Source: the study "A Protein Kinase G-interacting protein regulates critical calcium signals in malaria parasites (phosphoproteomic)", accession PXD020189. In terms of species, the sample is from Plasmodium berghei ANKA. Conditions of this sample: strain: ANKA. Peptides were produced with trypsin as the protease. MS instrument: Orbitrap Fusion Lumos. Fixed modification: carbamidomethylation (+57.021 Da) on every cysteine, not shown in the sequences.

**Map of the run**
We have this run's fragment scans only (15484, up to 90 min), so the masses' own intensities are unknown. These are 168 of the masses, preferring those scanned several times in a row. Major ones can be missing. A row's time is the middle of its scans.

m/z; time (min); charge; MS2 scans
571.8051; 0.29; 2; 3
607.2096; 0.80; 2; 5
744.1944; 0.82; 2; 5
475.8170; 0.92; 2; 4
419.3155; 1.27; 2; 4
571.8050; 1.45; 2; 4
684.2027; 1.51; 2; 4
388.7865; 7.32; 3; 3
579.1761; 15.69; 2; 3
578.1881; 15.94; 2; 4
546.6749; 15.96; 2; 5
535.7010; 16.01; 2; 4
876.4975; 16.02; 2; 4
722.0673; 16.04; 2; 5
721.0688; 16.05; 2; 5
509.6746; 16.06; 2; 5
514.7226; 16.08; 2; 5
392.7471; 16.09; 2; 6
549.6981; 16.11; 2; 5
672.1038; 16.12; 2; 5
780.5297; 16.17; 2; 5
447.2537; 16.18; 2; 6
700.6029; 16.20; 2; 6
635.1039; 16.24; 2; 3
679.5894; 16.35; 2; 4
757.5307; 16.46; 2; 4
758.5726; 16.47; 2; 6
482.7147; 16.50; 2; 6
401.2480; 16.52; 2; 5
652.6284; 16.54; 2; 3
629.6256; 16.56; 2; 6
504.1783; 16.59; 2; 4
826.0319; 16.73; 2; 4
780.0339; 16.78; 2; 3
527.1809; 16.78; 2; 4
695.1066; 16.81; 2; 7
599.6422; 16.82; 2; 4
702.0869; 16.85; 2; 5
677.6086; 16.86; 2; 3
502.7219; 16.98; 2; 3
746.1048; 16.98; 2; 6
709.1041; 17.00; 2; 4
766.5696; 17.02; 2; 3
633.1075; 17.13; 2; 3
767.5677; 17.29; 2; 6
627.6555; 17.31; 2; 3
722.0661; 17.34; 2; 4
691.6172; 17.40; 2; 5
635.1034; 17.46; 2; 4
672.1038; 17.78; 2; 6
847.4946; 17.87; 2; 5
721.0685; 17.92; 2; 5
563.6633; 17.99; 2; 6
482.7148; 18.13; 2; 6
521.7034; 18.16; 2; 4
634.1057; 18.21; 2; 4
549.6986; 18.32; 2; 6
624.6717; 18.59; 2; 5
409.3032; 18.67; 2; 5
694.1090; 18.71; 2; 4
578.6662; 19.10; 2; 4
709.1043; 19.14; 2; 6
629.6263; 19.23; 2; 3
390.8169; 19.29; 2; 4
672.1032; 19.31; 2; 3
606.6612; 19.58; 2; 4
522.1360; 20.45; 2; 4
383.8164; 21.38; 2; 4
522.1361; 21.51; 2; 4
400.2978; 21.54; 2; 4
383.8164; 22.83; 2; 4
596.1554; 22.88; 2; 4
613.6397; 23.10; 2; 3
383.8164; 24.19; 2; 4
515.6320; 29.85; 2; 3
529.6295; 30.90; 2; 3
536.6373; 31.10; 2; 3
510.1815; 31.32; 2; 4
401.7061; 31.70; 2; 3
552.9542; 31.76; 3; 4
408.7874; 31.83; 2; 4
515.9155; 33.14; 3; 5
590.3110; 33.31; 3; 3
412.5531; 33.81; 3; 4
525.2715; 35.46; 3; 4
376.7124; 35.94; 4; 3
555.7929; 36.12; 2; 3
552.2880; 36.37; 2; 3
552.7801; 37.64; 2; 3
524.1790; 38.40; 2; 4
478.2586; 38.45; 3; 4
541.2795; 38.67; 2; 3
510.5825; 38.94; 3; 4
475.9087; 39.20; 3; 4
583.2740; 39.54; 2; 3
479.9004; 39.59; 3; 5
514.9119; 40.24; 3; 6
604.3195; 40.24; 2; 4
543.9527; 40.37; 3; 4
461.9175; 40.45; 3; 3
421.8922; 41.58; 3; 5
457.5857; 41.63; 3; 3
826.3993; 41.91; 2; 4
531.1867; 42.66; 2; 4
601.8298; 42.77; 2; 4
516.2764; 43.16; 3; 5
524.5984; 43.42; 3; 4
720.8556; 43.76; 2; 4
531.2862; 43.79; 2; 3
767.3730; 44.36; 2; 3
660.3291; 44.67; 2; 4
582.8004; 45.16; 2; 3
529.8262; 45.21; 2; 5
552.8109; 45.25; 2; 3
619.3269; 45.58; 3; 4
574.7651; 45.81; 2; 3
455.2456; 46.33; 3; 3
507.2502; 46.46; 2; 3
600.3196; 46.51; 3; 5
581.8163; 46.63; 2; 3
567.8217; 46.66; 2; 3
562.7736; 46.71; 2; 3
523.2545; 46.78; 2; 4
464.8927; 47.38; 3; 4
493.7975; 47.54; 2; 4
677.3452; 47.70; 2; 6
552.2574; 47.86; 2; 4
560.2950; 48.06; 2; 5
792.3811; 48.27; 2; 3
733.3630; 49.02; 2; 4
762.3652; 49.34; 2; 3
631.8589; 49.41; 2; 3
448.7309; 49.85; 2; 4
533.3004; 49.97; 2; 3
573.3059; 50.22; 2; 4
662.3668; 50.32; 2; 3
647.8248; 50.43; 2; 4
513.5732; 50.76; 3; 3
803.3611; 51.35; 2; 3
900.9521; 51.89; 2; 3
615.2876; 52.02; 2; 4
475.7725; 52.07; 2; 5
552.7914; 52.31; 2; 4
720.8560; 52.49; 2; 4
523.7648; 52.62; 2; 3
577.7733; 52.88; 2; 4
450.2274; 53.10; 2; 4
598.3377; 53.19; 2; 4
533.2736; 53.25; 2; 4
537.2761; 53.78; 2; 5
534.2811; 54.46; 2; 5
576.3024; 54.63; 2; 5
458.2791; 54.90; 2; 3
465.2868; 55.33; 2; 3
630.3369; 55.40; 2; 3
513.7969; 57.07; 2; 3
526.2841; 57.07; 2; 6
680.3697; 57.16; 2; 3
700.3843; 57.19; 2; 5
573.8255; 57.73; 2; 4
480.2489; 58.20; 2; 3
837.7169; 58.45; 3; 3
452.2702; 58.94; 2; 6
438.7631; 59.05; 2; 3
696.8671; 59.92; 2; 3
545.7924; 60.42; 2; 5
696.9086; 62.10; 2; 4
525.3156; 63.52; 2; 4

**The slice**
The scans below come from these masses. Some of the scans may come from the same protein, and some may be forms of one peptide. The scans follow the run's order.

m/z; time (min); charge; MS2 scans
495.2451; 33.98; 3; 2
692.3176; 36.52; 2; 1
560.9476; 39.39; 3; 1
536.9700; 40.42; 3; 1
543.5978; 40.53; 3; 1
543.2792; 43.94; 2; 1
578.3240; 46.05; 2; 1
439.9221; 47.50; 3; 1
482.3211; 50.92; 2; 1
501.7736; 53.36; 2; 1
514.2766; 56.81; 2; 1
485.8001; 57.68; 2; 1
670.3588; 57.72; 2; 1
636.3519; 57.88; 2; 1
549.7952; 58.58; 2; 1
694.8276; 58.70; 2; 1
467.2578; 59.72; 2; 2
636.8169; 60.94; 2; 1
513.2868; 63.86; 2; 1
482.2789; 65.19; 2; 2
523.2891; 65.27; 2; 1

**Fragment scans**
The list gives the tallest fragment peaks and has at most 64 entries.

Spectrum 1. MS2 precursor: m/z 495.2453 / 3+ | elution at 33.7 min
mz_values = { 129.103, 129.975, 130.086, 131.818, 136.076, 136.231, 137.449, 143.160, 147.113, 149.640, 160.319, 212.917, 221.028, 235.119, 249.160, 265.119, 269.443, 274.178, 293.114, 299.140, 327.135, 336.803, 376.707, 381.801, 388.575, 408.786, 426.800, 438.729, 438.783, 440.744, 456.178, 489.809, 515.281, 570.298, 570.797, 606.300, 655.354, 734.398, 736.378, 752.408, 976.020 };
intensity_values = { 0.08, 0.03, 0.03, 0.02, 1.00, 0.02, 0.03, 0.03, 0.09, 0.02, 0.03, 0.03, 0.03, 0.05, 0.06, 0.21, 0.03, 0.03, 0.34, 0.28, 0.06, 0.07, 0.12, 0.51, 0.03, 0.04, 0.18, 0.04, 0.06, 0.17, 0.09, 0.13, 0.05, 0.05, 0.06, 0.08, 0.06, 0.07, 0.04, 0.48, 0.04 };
Fragment annotation: y1 +K = 147.11, y5 = 655.35, y6 +P = 752.41, y6++ = 376.71, b2 +YY = 327.14, b3 +E = 456.18, y1-H2O = 129.10, y1-NH3 = 130.09, y6-H2O = 734.40, y9-H2O++ = 570.30, a2 = 299.14, internal PH = 235.12, internal YE-CO = 265.12, internal YE = 293.11, internal PHENK = 606.30, Imm-Y = 136.08, y9-H2O++ M+1 = 570.80
ID: YYEYIPHENKK 0.99
Protein: MORN repeat protein, putative (PBANKA_1405000, A0A509AQY3)

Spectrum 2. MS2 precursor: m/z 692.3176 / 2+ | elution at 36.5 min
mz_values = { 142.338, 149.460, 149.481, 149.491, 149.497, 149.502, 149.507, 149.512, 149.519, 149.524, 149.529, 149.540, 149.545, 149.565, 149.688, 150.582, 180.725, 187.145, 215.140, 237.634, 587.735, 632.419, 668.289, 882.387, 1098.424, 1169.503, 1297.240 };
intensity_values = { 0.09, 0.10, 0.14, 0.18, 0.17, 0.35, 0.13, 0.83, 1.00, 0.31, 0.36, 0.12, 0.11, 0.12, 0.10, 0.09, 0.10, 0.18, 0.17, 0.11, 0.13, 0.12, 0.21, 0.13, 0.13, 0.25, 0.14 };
Fragment annotation: y5 = 668.29, y7 +DV = 882.39, y10 +DTA = 1169.50, b2 +IT = 215.14, a2 = 187.15
ID: ITDTADVYDENK 0.90
Protein: MORN repeat protein, putative (PBANKA_1405000, A0A509AQY3)

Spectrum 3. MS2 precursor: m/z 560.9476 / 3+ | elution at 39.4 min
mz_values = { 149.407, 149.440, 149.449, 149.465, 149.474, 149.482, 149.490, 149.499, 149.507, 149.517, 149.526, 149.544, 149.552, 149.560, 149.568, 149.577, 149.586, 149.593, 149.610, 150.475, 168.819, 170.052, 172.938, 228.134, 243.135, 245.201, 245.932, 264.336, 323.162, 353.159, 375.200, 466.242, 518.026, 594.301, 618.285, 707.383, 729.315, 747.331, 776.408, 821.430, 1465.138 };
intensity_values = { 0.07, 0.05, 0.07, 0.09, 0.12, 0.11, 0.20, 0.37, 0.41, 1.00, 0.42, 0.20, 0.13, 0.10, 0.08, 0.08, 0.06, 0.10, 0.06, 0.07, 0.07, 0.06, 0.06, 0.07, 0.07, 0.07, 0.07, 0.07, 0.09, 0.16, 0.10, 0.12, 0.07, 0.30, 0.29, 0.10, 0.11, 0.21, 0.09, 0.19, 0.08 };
Fragment annotation: y3 +NNK = 375.20, y5 +NE = 618.29, y6 +E = 747.33, b3 +SQH = 353.16, b4 +I = 466.24, b5 +Q = 594.30, b6 +I = 707.38, b7 +N = 821.43, y6-H2O = 729.32
ID: SQHIQINLENENNK 0.99
Protein: MORN repeat protein, putative (PBANKA_1405000, A0A509AQY3)

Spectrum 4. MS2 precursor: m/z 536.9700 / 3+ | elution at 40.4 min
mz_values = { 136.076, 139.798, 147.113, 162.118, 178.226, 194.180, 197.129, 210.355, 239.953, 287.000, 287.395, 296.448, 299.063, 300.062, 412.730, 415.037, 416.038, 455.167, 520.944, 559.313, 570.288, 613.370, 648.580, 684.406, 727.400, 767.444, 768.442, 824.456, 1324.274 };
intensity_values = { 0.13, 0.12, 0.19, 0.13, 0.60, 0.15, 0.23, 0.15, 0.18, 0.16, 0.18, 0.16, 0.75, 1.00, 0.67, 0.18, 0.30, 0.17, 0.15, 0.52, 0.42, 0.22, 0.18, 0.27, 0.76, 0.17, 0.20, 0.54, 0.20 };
Fragment annotation: y1 +K = 147.11, y5 = 559.31, y7 +PA = 727.40, y8 +P = 824.46, y8++ = 412.73, b6 = 613.37, b7 +A = 684.41, b8-H2O = 767.44
ID: KVNSALATPPAPEVSK 0.90
Protein: Serine-repeat antigen protein 3 (SERA3, A0A509AC44)

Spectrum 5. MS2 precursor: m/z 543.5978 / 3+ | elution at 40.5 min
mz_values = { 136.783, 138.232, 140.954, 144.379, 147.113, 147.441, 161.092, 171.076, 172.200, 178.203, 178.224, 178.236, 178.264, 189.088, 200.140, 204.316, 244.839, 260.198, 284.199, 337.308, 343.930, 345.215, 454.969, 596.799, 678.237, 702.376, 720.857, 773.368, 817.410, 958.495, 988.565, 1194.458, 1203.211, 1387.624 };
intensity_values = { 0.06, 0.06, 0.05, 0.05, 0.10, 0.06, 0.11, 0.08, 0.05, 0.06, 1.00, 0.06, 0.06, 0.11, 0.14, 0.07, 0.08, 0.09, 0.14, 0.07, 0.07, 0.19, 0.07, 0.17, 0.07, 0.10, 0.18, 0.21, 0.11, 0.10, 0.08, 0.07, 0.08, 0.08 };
Fragment annotation: y1 +K = 147.11, y3 +PT = 345.22, y7 = 773.37, y9 +GK = 958.50, y11++ +FS = 596.80, y13++ +TF = 720.86, b2 +TS = 189.09, b2-H2O = 171.08, a2 = 161.09
ID: TSTFFSGKPSEDPTK 0.90
Protein: MORN repeat protein, putative (PBANKA_1405000, A0A509AQY3)

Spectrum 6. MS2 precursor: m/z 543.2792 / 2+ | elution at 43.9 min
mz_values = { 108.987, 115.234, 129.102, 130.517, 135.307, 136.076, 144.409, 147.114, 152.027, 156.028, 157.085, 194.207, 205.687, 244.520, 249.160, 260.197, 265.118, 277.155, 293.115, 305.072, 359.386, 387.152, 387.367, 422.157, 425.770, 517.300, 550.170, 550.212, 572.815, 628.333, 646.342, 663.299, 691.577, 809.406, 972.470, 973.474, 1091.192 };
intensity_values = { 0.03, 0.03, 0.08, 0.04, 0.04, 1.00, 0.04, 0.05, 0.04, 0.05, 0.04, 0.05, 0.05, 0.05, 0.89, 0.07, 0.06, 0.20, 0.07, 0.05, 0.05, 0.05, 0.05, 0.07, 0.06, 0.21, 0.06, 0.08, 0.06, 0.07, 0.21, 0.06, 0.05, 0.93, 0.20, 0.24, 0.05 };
Fragment annotation: y1 +K = 147.11, y2 +L = 260.20, y4 +EQ = 517.30, y5 +E = 646.34, y6 +Y = 809.41, y7 +Y = 972.47, b2 +LY = 277.16, y1-H2O = 129.10, y5-H2O = 628.33, a2 = 249.16, internal YE-CO = 265.12, internal YE = 293.12, internal EEQ = 387.15, internal YEE = 422.16, internal YEEQ = 550.21, Imm-Y = 136.08
ID: LYYEEQLK 0.99
Protein: MORN repeat protein, putative (PBANKA_1405000, A0A509AQY3)

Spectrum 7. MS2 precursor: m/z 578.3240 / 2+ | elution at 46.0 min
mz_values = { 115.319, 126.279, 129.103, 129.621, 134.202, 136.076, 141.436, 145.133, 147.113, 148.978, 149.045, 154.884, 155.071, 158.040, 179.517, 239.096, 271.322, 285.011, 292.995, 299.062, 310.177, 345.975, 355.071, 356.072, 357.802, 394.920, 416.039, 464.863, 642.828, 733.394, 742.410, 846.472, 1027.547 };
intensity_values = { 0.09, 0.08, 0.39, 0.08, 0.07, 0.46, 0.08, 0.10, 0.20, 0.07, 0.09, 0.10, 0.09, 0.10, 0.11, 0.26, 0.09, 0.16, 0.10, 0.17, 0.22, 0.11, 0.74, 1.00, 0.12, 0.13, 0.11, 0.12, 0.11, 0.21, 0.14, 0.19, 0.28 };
Fragment annotation: y1 +K = 147.11, y2 +Y = 310.18, y6 = 742.41, y9 +DGI = 1027.55, b7 = 733.39, b8 +I = 846.47, y1-H2O = 129.10, Imm-Y = 136.08
ID: KDGIGVYIYK 0.99
Protein: MORN repeat protein, putative (PBANKA_1405000, A0A509AQY3)

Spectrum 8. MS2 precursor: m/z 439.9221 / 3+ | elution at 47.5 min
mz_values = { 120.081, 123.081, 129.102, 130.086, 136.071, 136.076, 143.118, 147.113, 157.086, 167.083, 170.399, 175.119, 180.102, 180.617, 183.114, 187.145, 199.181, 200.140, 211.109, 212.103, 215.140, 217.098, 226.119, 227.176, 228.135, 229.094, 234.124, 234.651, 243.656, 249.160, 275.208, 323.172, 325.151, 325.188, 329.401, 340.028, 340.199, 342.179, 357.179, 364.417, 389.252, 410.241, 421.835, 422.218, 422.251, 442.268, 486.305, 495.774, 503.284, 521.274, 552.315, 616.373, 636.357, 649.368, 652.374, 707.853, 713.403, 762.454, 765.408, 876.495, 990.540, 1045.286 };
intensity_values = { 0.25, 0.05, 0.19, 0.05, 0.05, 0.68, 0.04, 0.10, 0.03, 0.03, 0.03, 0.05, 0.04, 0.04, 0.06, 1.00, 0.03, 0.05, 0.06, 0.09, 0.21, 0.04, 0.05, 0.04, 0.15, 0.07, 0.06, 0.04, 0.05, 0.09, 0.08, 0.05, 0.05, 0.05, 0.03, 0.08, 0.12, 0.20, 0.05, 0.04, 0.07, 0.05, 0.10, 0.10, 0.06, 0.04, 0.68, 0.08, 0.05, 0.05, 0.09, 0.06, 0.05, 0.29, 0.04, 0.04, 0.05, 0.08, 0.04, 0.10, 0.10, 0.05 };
Fragment annotation: y1 +K = 147.11, y2 +K = 275.21, y3 +N = 389.25, y4 +P = 486.31, y4++ = 243.66, y5 +Y = 649.37, y5++ = 325.19, y6 +L = 762.45, y7 +N = 876.50, y8 +N = 990.54, y8++ = 495.77, y9++ +L = 552.32, b2 +TL = 215.14, b4 +LN = 442.27, y1-H2O = 129.10, y1-NH3 = 130.09, b6-NH3 = 652.37, a2 = 187.15, internal LL-CO = 199.18, internal LN-CO = 200.14, internal PN = 212.10, internal LL = 227.18, internal LN = 228.14, internal NN = 229.09, internal PNK = 340.20, internal LNN = 342.18, Imm-Y = 136.08
ID: TLLNNLYPNKK 0.99
Protein: Insulinase, putative (PBANKA_0929800, A0A509AIV0)

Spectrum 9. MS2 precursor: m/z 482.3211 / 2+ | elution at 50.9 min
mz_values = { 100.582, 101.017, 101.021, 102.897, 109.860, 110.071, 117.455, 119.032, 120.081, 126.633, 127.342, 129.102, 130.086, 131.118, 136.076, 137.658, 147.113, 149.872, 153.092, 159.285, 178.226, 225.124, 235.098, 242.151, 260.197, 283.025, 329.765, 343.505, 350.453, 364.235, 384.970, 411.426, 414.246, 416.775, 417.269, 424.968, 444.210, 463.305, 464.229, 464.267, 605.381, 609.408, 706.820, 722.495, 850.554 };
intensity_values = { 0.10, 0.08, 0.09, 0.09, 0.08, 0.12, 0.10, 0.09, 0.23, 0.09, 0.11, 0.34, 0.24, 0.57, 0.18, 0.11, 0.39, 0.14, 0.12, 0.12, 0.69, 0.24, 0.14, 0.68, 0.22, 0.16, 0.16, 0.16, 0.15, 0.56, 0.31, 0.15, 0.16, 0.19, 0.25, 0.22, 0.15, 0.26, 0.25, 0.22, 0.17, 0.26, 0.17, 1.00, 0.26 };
Fragment annotation: y1 +K = 147.11, y2 +L = 260.20, y5 +LHV = 609.41, y6 +I = 722.50, y7 +Q = 850.55, b2 +IQ = 242.15, b5 +ILH = 605.38, y1-H2O = 129.10, y1-NH3 = 130.09, y7-NH3++ = 417.27, b2-NH3 = 225.12, internal ILH = 364.24, internal ILHV = 463.31, Imm-H = 110.07
ID: IQILHVLK 0.99
Protein: Serine-repeat antigen protein 3 (SERA3, A0A509AC44)

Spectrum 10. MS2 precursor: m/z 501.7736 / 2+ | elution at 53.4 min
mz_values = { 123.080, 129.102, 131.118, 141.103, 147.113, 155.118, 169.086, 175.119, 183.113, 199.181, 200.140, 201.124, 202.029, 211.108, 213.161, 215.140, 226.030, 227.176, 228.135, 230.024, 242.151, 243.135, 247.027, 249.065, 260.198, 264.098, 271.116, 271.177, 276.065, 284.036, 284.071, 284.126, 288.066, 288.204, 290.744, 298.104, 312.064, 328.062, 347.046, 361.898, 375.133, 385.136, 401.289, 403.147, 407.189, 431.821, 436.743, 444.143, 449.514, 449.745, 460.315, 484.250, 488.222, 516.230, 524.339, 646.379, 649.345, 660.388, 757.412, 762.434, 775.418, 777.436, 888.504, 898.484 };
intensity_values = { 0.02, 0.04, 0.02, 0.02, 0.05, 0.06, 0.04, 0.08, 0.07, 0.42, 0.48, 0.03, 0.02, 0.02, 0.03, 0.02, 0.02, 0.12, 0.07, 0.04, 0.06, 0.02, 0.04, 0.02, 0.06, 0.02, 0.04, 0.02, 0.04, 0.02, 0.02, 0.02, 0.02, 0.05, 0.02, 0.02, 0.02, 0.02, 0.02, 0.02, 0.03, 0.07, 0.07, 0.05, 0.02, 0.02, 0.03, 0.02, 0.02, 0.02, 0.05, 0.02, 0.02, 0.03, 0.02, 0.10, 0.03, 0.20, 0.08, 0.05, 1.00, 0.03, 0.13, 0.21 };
Fragment annotation: y1 +R = 175.12, y2 +L = 288.20, y3 +L = 401.29, y5 +CV = 660.39, y6 +D = 775.42, y7 +I = 888.50, b2 +NI = 228.14, y2-NH3 = 271.18, y6-H2O = 757.41, b2-NH3 = 211.11, a2 = 200.14, internal LL-CO = 199.18, internal VL = 213.16, internal LL = 227.18, internal DC = 276.07, internal DCV = 375.13, internal IDCV = 488.22
ID: NIDCVLLR 0.98
Protein: GTP-binding protein, putative (PBANKA_1326000, A0A509APQ5)

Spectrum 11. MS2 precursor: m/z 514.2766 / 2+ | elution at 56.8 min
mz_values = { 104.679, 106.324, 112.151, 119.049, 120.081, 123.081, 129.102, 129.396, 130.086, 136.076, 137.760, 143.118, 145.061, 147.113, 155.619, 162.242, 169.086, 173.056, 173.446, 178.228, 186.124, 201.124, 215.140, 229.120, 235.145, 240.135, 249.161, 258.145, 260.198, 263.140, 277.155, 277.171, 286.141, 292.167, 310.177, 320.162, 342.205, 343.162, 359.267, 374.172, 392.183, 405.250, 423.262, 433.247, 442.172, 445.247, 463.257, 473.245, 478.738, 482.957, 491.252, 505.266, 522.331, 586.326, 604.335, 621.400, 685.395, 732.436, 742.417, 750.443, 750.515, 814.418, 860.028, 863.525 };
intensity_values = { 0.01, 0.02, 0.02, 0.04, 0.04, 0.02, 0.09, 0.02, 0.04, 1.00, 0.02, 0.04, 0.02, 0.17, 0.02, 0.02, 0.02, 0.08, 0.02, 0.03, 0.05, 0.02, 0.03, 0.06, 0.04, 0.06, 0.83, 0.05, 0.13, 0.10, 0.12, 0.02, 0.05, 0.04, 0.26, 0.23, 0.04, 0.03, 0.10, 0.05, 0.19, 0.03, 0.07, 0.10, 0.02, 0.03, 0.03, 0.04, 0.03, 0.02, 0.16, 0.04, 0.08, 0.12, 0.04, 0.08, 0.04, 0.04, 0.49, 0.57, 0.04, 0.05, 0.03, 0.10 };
Against scan 7, the neutral mass is about 128.09 Da lighter. The peaks in common include scan 7's y1, y2 and y6.
Fragment annotation: y1 +K = 147.11, y2 +Y = 310.18, y3 +I = 423.26, y4 +Y = 586.33, y5 +V = 685.40, y6 +G = 742.42, b2 +DG = 173.06, b3 +I = 286.14, b4 +G = 343.16, y1-H2O = 129.10, y1-NH3 = 130.09, y2-H2O = 292.17, y3-H2O = 405.25, a2 = 145.06, a3 = 258.15, internal GVY = 320.16, internal IGVY = 433.25, Imm-Y = 136.08
ID: DGIGVYIYK 0.99
Protein: MORN repeat protein, putative (PBANKA_1405000, A0A509AQY3)
Probably mixed in: YIEVYVIK, charge 2, m/z 513.80; its peaks: y2 = 260.20, b2 = 277.16, y3 = 359.27, b4 = 505.27, y4 = 522.33, y5 = 621.40, y6 = 750.44, y7 = 863.53

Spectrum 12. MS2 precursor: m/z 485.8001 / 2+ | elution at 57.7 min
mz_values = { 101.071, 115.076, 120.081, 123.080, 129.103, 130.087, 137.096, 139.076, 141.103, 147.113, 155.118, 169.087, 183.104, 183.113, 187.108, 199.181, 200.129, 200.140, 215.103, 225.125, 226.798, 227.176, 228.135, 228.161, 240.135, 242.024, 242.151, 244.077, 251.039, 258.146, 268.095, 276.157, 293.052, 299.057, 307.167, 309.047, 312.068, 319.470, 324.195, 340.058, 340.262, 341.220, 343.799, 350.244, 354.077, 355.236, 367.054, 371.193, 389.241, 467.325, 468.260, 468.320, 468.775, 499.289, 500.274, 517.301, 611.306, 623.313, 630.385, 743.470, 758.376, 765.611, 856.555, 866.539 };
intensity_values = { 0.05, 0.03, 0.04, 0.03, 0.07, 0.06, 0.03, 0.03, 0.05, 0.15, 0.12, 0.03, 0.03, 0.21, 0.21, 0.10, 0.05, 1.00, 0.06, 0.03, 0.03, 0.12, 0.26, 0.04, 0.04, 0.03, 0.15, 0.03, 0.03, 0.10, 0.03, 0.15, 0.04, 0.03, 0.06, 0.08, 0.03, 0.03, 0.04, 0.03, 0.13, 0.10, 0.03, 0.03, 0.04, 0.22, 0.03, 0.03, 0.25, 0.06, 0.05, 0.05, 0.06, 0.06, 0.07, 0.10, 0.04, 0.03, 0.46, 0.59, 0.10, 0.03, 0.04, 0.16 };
Fragment annotation: y1 +K = 147.11, y2 +E = 276.16, y3 +I = 389.24, y4 +Q = 517.30, y5 +L = 630.39, y6 +L = 743.47, y7 +L = 856.56, b2 +NL = 228.14, b3 +L = 341.22, y1-H2O = 129.10, y1-NH3 = 130.09, y2-H2O = 258.15, y4-H2O = 499.29, y4-NH3 = 500.27, b3-NH3 = 324.20, a2 = 200.14, internal LL-CO = 199.18, internal LL = 227.18, internal LQ = 242.15, internal LLL = 340.26, internal LLQ = 355.24, internal QIE = 371.19, internal LLLQ = 468.32, Imm-Q = 101.07
ID: NLLLQIEK 0.99
Protein: MORN repeat protein, putative (PBANKA_1405000, A0A509AQY3)

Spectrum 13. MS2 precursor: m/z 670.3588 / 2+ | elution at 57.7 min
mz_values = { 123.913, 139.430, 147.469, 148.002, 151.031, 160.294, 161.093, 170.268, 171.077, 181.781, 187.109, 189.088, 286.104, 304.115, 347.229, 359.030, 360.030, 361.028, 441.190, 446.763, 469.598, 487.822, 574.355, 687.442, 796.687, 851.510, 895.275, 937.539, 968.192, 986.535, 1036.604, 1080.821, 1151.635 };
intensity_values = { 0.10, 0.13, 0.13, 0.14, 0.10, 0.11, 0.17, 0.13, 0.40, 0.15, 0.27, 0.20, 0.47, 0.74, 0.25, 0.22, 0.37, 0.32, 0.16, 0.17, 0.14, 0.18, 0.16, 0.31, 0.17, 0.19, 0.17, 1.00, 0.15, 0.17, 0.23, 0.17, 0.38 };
Fragment annotation: y3 +TVK = 347.23, y5 +NL = 574.36, y6 +L = 687.44, y8 +SY = 937.54, y9 +V = 1036.60, y10 +D = 1151.64, b2 +ST = 189.09, b3 +D = 304.12, b2-H2O = 171.08, b3-H2O = 286.10, a2 = 161.09, internal VS = 187.11
ID: STDVSYLNLTVK 0.99
Protein: Insulinase, putative (PBANKA_0929800, A0A509AIV0)

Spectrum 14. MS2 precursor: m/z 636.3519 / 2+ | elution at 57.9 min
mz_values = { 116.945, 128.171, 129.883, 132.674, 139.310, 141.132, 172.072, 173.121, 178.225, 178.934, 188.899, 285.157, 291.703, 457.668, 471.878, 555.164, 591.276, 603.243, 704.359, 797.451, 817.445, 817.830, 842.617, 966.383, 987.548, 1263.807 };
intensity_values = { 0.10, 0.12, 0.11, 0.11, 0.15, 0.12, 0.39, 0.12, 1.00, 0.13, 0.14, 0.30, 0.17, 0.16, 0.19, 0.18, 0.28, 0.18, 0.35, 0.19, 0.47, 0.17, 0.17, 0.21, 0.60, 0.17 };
Fragment annotation: y5 = 591.28, y6 +I = 704.36, y7 +L = 817.45, y9 +GI = 987.55, b2 +NG = 172.07, b3 +L = 285.16
ID: NGLGILIDTNNK 0.90
Protein: MORN repeat protein, putative (PBANKA_1405000, A0A509AQY3)

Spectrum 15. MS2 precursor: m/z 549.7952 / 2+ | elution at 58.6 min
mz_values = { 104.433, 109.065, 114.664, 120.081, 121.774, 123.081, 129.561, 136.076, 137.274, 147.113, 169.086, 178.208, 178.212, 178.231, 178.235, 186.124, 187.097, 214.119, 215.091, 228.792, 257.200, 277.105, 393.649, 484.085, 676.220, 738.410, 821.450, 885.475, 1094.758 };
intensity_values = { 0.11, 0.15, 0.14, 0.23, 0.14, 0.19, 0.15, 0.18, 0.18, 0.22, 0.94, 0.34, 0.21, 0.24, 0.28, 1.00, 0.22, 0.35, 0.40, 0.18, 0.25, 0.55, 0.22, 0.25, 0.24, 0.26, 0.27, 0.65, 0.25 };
Fragment annotation: y1 +K = 147.11, y6 = 738.41, y7 +F = 885.48, b2 +NV = 214.12, a2 = 186.12, Imm-F = 120.08, Imm-Y = 136.08
ID: NVFYTVLDK 0.60
Protein: GTP-binding protein, putative (PBANKA_1326000, A0A509APQ5), if the peptide is right

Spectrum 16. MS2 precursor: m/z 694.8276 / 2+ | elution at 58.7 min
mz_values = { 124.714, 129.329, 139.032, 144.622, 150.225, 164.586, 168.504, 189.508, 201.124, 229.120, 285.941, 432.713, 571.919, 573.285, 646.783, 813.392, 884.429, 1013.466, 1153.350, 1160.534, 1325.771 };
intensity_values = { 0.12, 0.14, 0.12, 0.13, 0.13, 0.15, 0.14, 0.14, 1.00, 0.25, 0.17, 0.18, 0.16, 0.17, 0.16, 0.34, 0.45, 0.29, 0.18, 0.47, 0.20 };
Fragment annotation: y6 = 813.39, y7 +A = 884.43, y8 +E = 1013.47, y9 +F = 1160.53, b2 +DI = 229.12, a2 = 201.12
ID: DIFEANQYNFK 0.90
Protein: MORN repeat protein, putative (PBANKA_1405000, A0A509AQY3)

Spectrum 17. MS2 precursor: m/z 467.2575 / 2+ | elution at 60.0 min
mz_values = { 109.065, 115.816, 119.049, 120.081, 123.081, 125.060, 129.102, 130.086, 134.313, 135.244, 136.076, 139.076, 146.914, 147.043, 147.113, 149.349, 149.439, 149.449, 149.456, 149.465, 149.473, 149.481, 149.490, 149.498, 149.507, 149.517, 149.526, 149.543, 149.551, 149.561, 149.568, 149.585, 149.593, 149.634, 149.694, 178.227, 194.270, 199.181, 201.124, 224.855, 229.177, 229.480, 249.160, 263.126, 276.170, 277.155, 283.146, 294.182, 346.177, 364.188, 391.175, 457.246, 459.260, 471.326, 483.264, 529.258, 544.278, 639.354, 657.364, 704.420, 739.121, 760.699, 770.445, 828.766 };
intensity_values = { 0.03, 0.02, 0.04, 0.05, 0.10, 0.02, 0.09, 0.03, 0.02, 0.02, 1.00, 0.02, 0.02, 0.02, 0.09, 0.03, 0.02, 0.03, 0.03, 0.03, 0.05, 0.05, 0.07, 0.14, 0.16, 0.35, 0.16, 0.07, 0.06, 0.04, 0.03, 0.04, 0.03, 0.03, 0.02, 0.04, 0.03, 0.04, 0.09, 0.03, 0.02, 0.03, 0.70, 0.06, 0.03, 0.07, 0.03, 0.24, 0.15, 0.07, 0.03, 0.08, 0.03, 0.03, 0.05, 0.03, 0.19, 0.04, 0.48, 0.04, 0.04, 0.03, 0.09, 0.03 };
Fragment annotation: y1 +K = 147.11, y2 +F = 294.18, y3 +Y = 457.25, y4 +S = 544.28, y5 +L = 657.36, y6 +I = 770.45, b2 +YI = 277.16, y1-H2O = 129.10, y1-NH3 = 130.09, y2-H2O = 276.17, y5-H2O = 639.35, b4-H2O = 459.26, a2 = 249.16, internal LS = 201.12, internal LSY-H2O = 346.18, internal LSY = 364.19, Imm-F = 120.08, Imm-Y = 136.08
ID: YILSYFK 0.99
Protein: MORN repeat protein, putative (PBANKA_1405000, A0A509AQY3)

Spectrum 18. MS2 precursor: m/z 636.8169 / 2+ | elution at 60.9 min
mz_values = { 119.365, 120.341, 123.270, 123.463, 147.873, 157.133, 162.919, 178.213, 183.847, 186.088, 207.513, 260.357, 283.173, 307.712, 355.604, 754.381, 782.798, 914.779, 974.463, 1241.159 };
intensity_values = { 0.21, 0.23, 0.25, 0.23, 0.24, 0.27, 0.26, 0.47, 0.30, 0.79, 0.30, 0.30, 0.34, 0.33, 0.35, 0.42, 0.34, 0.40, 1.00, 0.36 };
Fragment annotation: y6 = 754.38, y8 +GY = 974.46, b2 +NA = 186.09
ID: NAIGYPSFEFK 0.90
Protein: MORN repeat protein, putative (PBANKA_1405000, A0A509AQY3)

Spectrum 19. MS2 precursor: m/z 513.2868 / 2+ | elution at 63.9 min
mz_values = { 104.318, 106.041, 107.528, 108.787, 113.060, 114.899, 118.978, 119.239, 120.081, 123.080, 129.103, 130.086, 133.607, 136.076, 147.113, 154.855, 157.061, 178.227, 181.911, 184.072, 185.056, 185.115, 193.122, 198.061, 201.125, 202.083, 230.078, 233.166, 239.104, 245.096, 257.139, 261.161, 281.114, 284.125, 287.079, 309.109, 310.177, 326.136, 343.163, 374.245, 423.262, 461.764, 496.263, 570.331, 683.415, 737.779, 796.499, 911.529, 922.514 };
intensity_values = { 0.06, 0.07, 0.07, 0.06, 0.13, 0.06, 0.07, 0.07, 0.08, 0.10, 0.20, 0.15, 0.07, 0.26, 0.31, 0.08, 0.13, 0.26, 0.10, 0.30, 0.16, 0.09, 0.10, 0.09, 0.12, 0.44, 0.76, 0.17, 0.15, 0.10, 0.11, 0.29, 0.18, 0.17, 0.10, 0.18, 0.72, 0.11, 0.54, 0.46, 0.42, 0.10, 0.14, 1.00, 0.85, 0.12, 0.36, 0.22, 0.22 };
Fragment annotation: y1 +K = 147.11, y2 +Y = 310.18, y3 +L = 423.26, y4 +F = 570.33, y5 +I = 683.42, y6 +L = 796.50, y7 +D = 911.53, b2 +ND = 230.08, b3 +L = 343.16, y1-H2O = 129.10, y1-NH3 = 130.09, b3-NH3 = 326.14, a2 = 202.08, internal IF-CO = 233.17, internal IF = 261.16, internal LIF = 374.25, Imm-F = 120.08, Imm-Y = 136.08
ID: NDLIFLYK 0.99
Protein: GTP-binding protein, putative (PBANKA_1326000, A0A509APQ5)

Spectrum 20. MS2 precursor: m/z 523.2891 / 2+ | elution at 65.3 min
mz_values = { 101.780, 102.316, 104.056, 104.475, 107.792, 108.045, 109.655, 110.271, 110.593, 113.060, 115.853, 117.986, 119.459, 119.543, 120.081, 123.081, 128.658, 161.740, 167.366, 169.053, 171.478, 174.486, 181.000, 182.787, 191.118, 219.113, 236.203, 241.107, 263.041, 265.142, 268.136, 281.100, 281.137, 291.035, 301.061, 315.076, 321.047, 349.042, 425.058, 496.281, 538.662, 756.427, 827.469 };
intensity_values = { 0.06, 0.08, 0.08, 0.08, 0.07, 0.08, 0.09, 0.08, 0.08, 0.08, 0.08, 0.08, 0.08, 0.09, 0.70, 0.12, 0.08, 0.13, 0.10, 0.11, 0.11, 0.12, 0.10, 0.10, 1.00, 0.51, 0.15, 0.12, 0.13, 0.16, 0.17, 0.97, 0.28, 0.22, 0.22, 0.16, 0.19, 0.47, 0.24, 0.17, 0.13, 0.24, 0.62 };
Fragment annotation: y4 = 496.28, y6 +FI = 756.43, y7 +A = 827.47, b2 +AF = 219.11, a2 = 191.12, Imm-F = 120.08
ID: AFAFISYVK 0.35
Protein: Serine-repeat antigen protein 3 (SERA3, A0A509AC44), if the peptide is right

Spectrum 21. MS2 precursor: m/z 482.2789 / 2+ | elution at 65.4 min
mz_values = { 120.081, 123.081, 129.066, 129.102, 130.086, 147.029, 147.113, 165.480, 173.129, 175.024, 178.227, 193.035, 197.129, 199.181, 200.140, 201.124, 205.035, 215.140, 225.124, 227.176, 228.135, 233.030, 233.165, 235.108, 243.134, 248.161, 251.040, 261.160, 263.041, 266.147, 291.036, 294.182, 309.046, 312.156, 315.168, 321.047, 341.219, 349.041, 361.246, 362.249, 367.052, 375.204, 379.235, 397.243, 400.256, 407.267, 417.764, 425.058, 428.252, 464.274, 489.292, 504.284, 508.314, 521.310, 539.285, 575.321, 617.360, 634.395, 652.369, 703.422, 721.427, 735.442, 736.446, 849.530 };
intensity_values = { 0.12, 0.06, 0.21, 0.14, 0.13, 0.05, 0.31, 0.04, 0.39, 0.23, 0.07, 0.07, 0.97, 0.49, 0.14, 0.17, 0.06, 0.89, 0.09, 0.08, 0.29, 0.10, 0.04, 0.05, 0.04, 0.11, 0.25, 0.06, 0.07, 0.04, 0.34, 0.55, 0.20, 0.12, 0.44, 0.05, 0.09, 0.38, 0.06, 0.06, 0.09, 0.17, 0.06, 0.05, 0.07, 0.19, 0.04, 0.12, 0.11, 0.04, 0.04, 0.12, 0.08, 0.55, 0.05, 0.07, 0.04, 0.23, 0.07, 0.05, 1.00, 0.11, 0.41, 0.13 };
Fragment annotation: y1 +K = 147.11, y2 +F = 294.18, y3 +I = 407.27, y4 +N = 521.31, y4++ = 261.16, y5 +L = 634.40, y6 +S = 721.43, b2 +EI = 243.13, y1-H2O = 129.10, y1-NH3 = 130.09, y4-NH3 = 504.28, y6-H2O = 703.42, b2-H2O = 225.12, b3-H2O = 312.16, b5-H2O = 539.29, b6-H2O = 652.37, a2 = 215.14, internal SLN = 315.17, internal LNI = 341.22, internal NIF = 375.20, internal ISLN = 428.25, Imm-F = 120.08
ID: EISLNIFK 0.99
Protein: MORN repeat protein, putative (PBANKA_1405000, A0A509AQY3)

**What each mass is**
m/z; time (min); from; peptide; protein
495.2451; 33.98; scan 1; YYEYIPHENKK; MORN repeat protein, putative (A0A509AQY3)
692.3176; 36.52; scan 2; ITDTADVYDENK; MORN repeat protein, putative (A0A509AQY3)
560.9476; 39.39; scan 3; SQHIQINLENENNK; MORN repeat protein, putative (A0A509AQY3)
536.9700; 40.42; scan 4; KVNSALATPPAPEVSK; SERA3
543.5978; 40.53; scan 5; TSTFFSGKPSEDPTK; MORN repeat protein, putative (A0A509AQY3)
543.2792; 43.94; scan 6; LYYEEQLK; MORN repeat protein, putative (A0A509AQY3)
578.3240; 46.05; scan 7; KDGIGVYIYK; MORN repeat protein, putative (A0A509AQY3)
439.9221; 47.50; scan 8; TLLNNLYPNKK; Insulinase, putative (A0A509AIV0)
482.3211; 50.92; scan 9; IQILHVLK; SERA3
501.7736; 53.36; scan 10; NIDCVLLR; GTP-binding protein, putative (A0A509APQ5)
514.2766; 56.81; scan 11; DGIGVYIYK; MORN repeat protein, putative (A0A509AQY3)
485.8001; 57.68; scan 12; NLLLQIEK; MORN repeat protein, putative (A0A509AQY3)
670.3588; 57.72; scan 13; STDVSYLNLTVK; Insulinase, putative (A0A509AIV0)
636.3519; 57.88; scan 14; NGLGILIDTNNK; MORN repeat protein, putative (A0A509AQY3)
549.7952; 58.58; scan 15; NVFYTVLDK (uncertain); GTP-binding protein, putative (A0A509APQ5), if the peptide is right
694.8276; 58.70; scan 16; DIFEANQYNFK; MORN repeat protein, putative (A0A509AQY3)
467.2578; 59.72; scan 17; YILSYFK; MORN repeat protein, putative (A0A509AQY3)
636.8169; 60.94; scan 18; NAIGYPSFEFK; MORN repeat protein, putative (A0A509AQY3)
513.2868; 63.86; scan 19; NDLIFLYK; GTP-binding protein, putative (A0A509APQ5)
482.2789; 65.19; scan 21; EISLNIFK; MORN repeat protein, putative (A0A509AQY3)
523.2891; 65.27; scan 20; AFAFISYVK (only a guess); SERA3, if the peptide is right

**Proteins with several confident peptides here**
- Scans 1, 2, 3, 5, 6, 7, 11, 12, 14, 16, 17, 18 and 21: 13 peptides of MORN repeat protein, putative (PBANKA_1405000, A0A509AQY3). These scans cover residues 85-96, 294-301, 320-333, 490-504, 645-652, 701-722, 778-788, 991-1002, 1044-1051, 1128-1137 and 1148-1154 of its 1257 residues.
- Scans 4 and 9: 2 peptides of Serine-repeat antigen protein 3 (SERA3, A0A509AC44). These scans cover residues 160-175 and 1014-1021 of its 1096 residues. Scan 20 may belong here too.
- Scans 8 and 13: 2 peptides of Insulinase, putative (PBANKA_0929800, A0A509AIV0). These scans cover residues 166-176 and 963-974 of its 1250 residues.
- Scans 10 and 19: 2 peptides of GTP-binding protein, putative (PBANKA_1326000, A0A509APQ5). These scans cover residues 433-440 and 575-582 of its 1297 residues. Scan 15 may belong here too.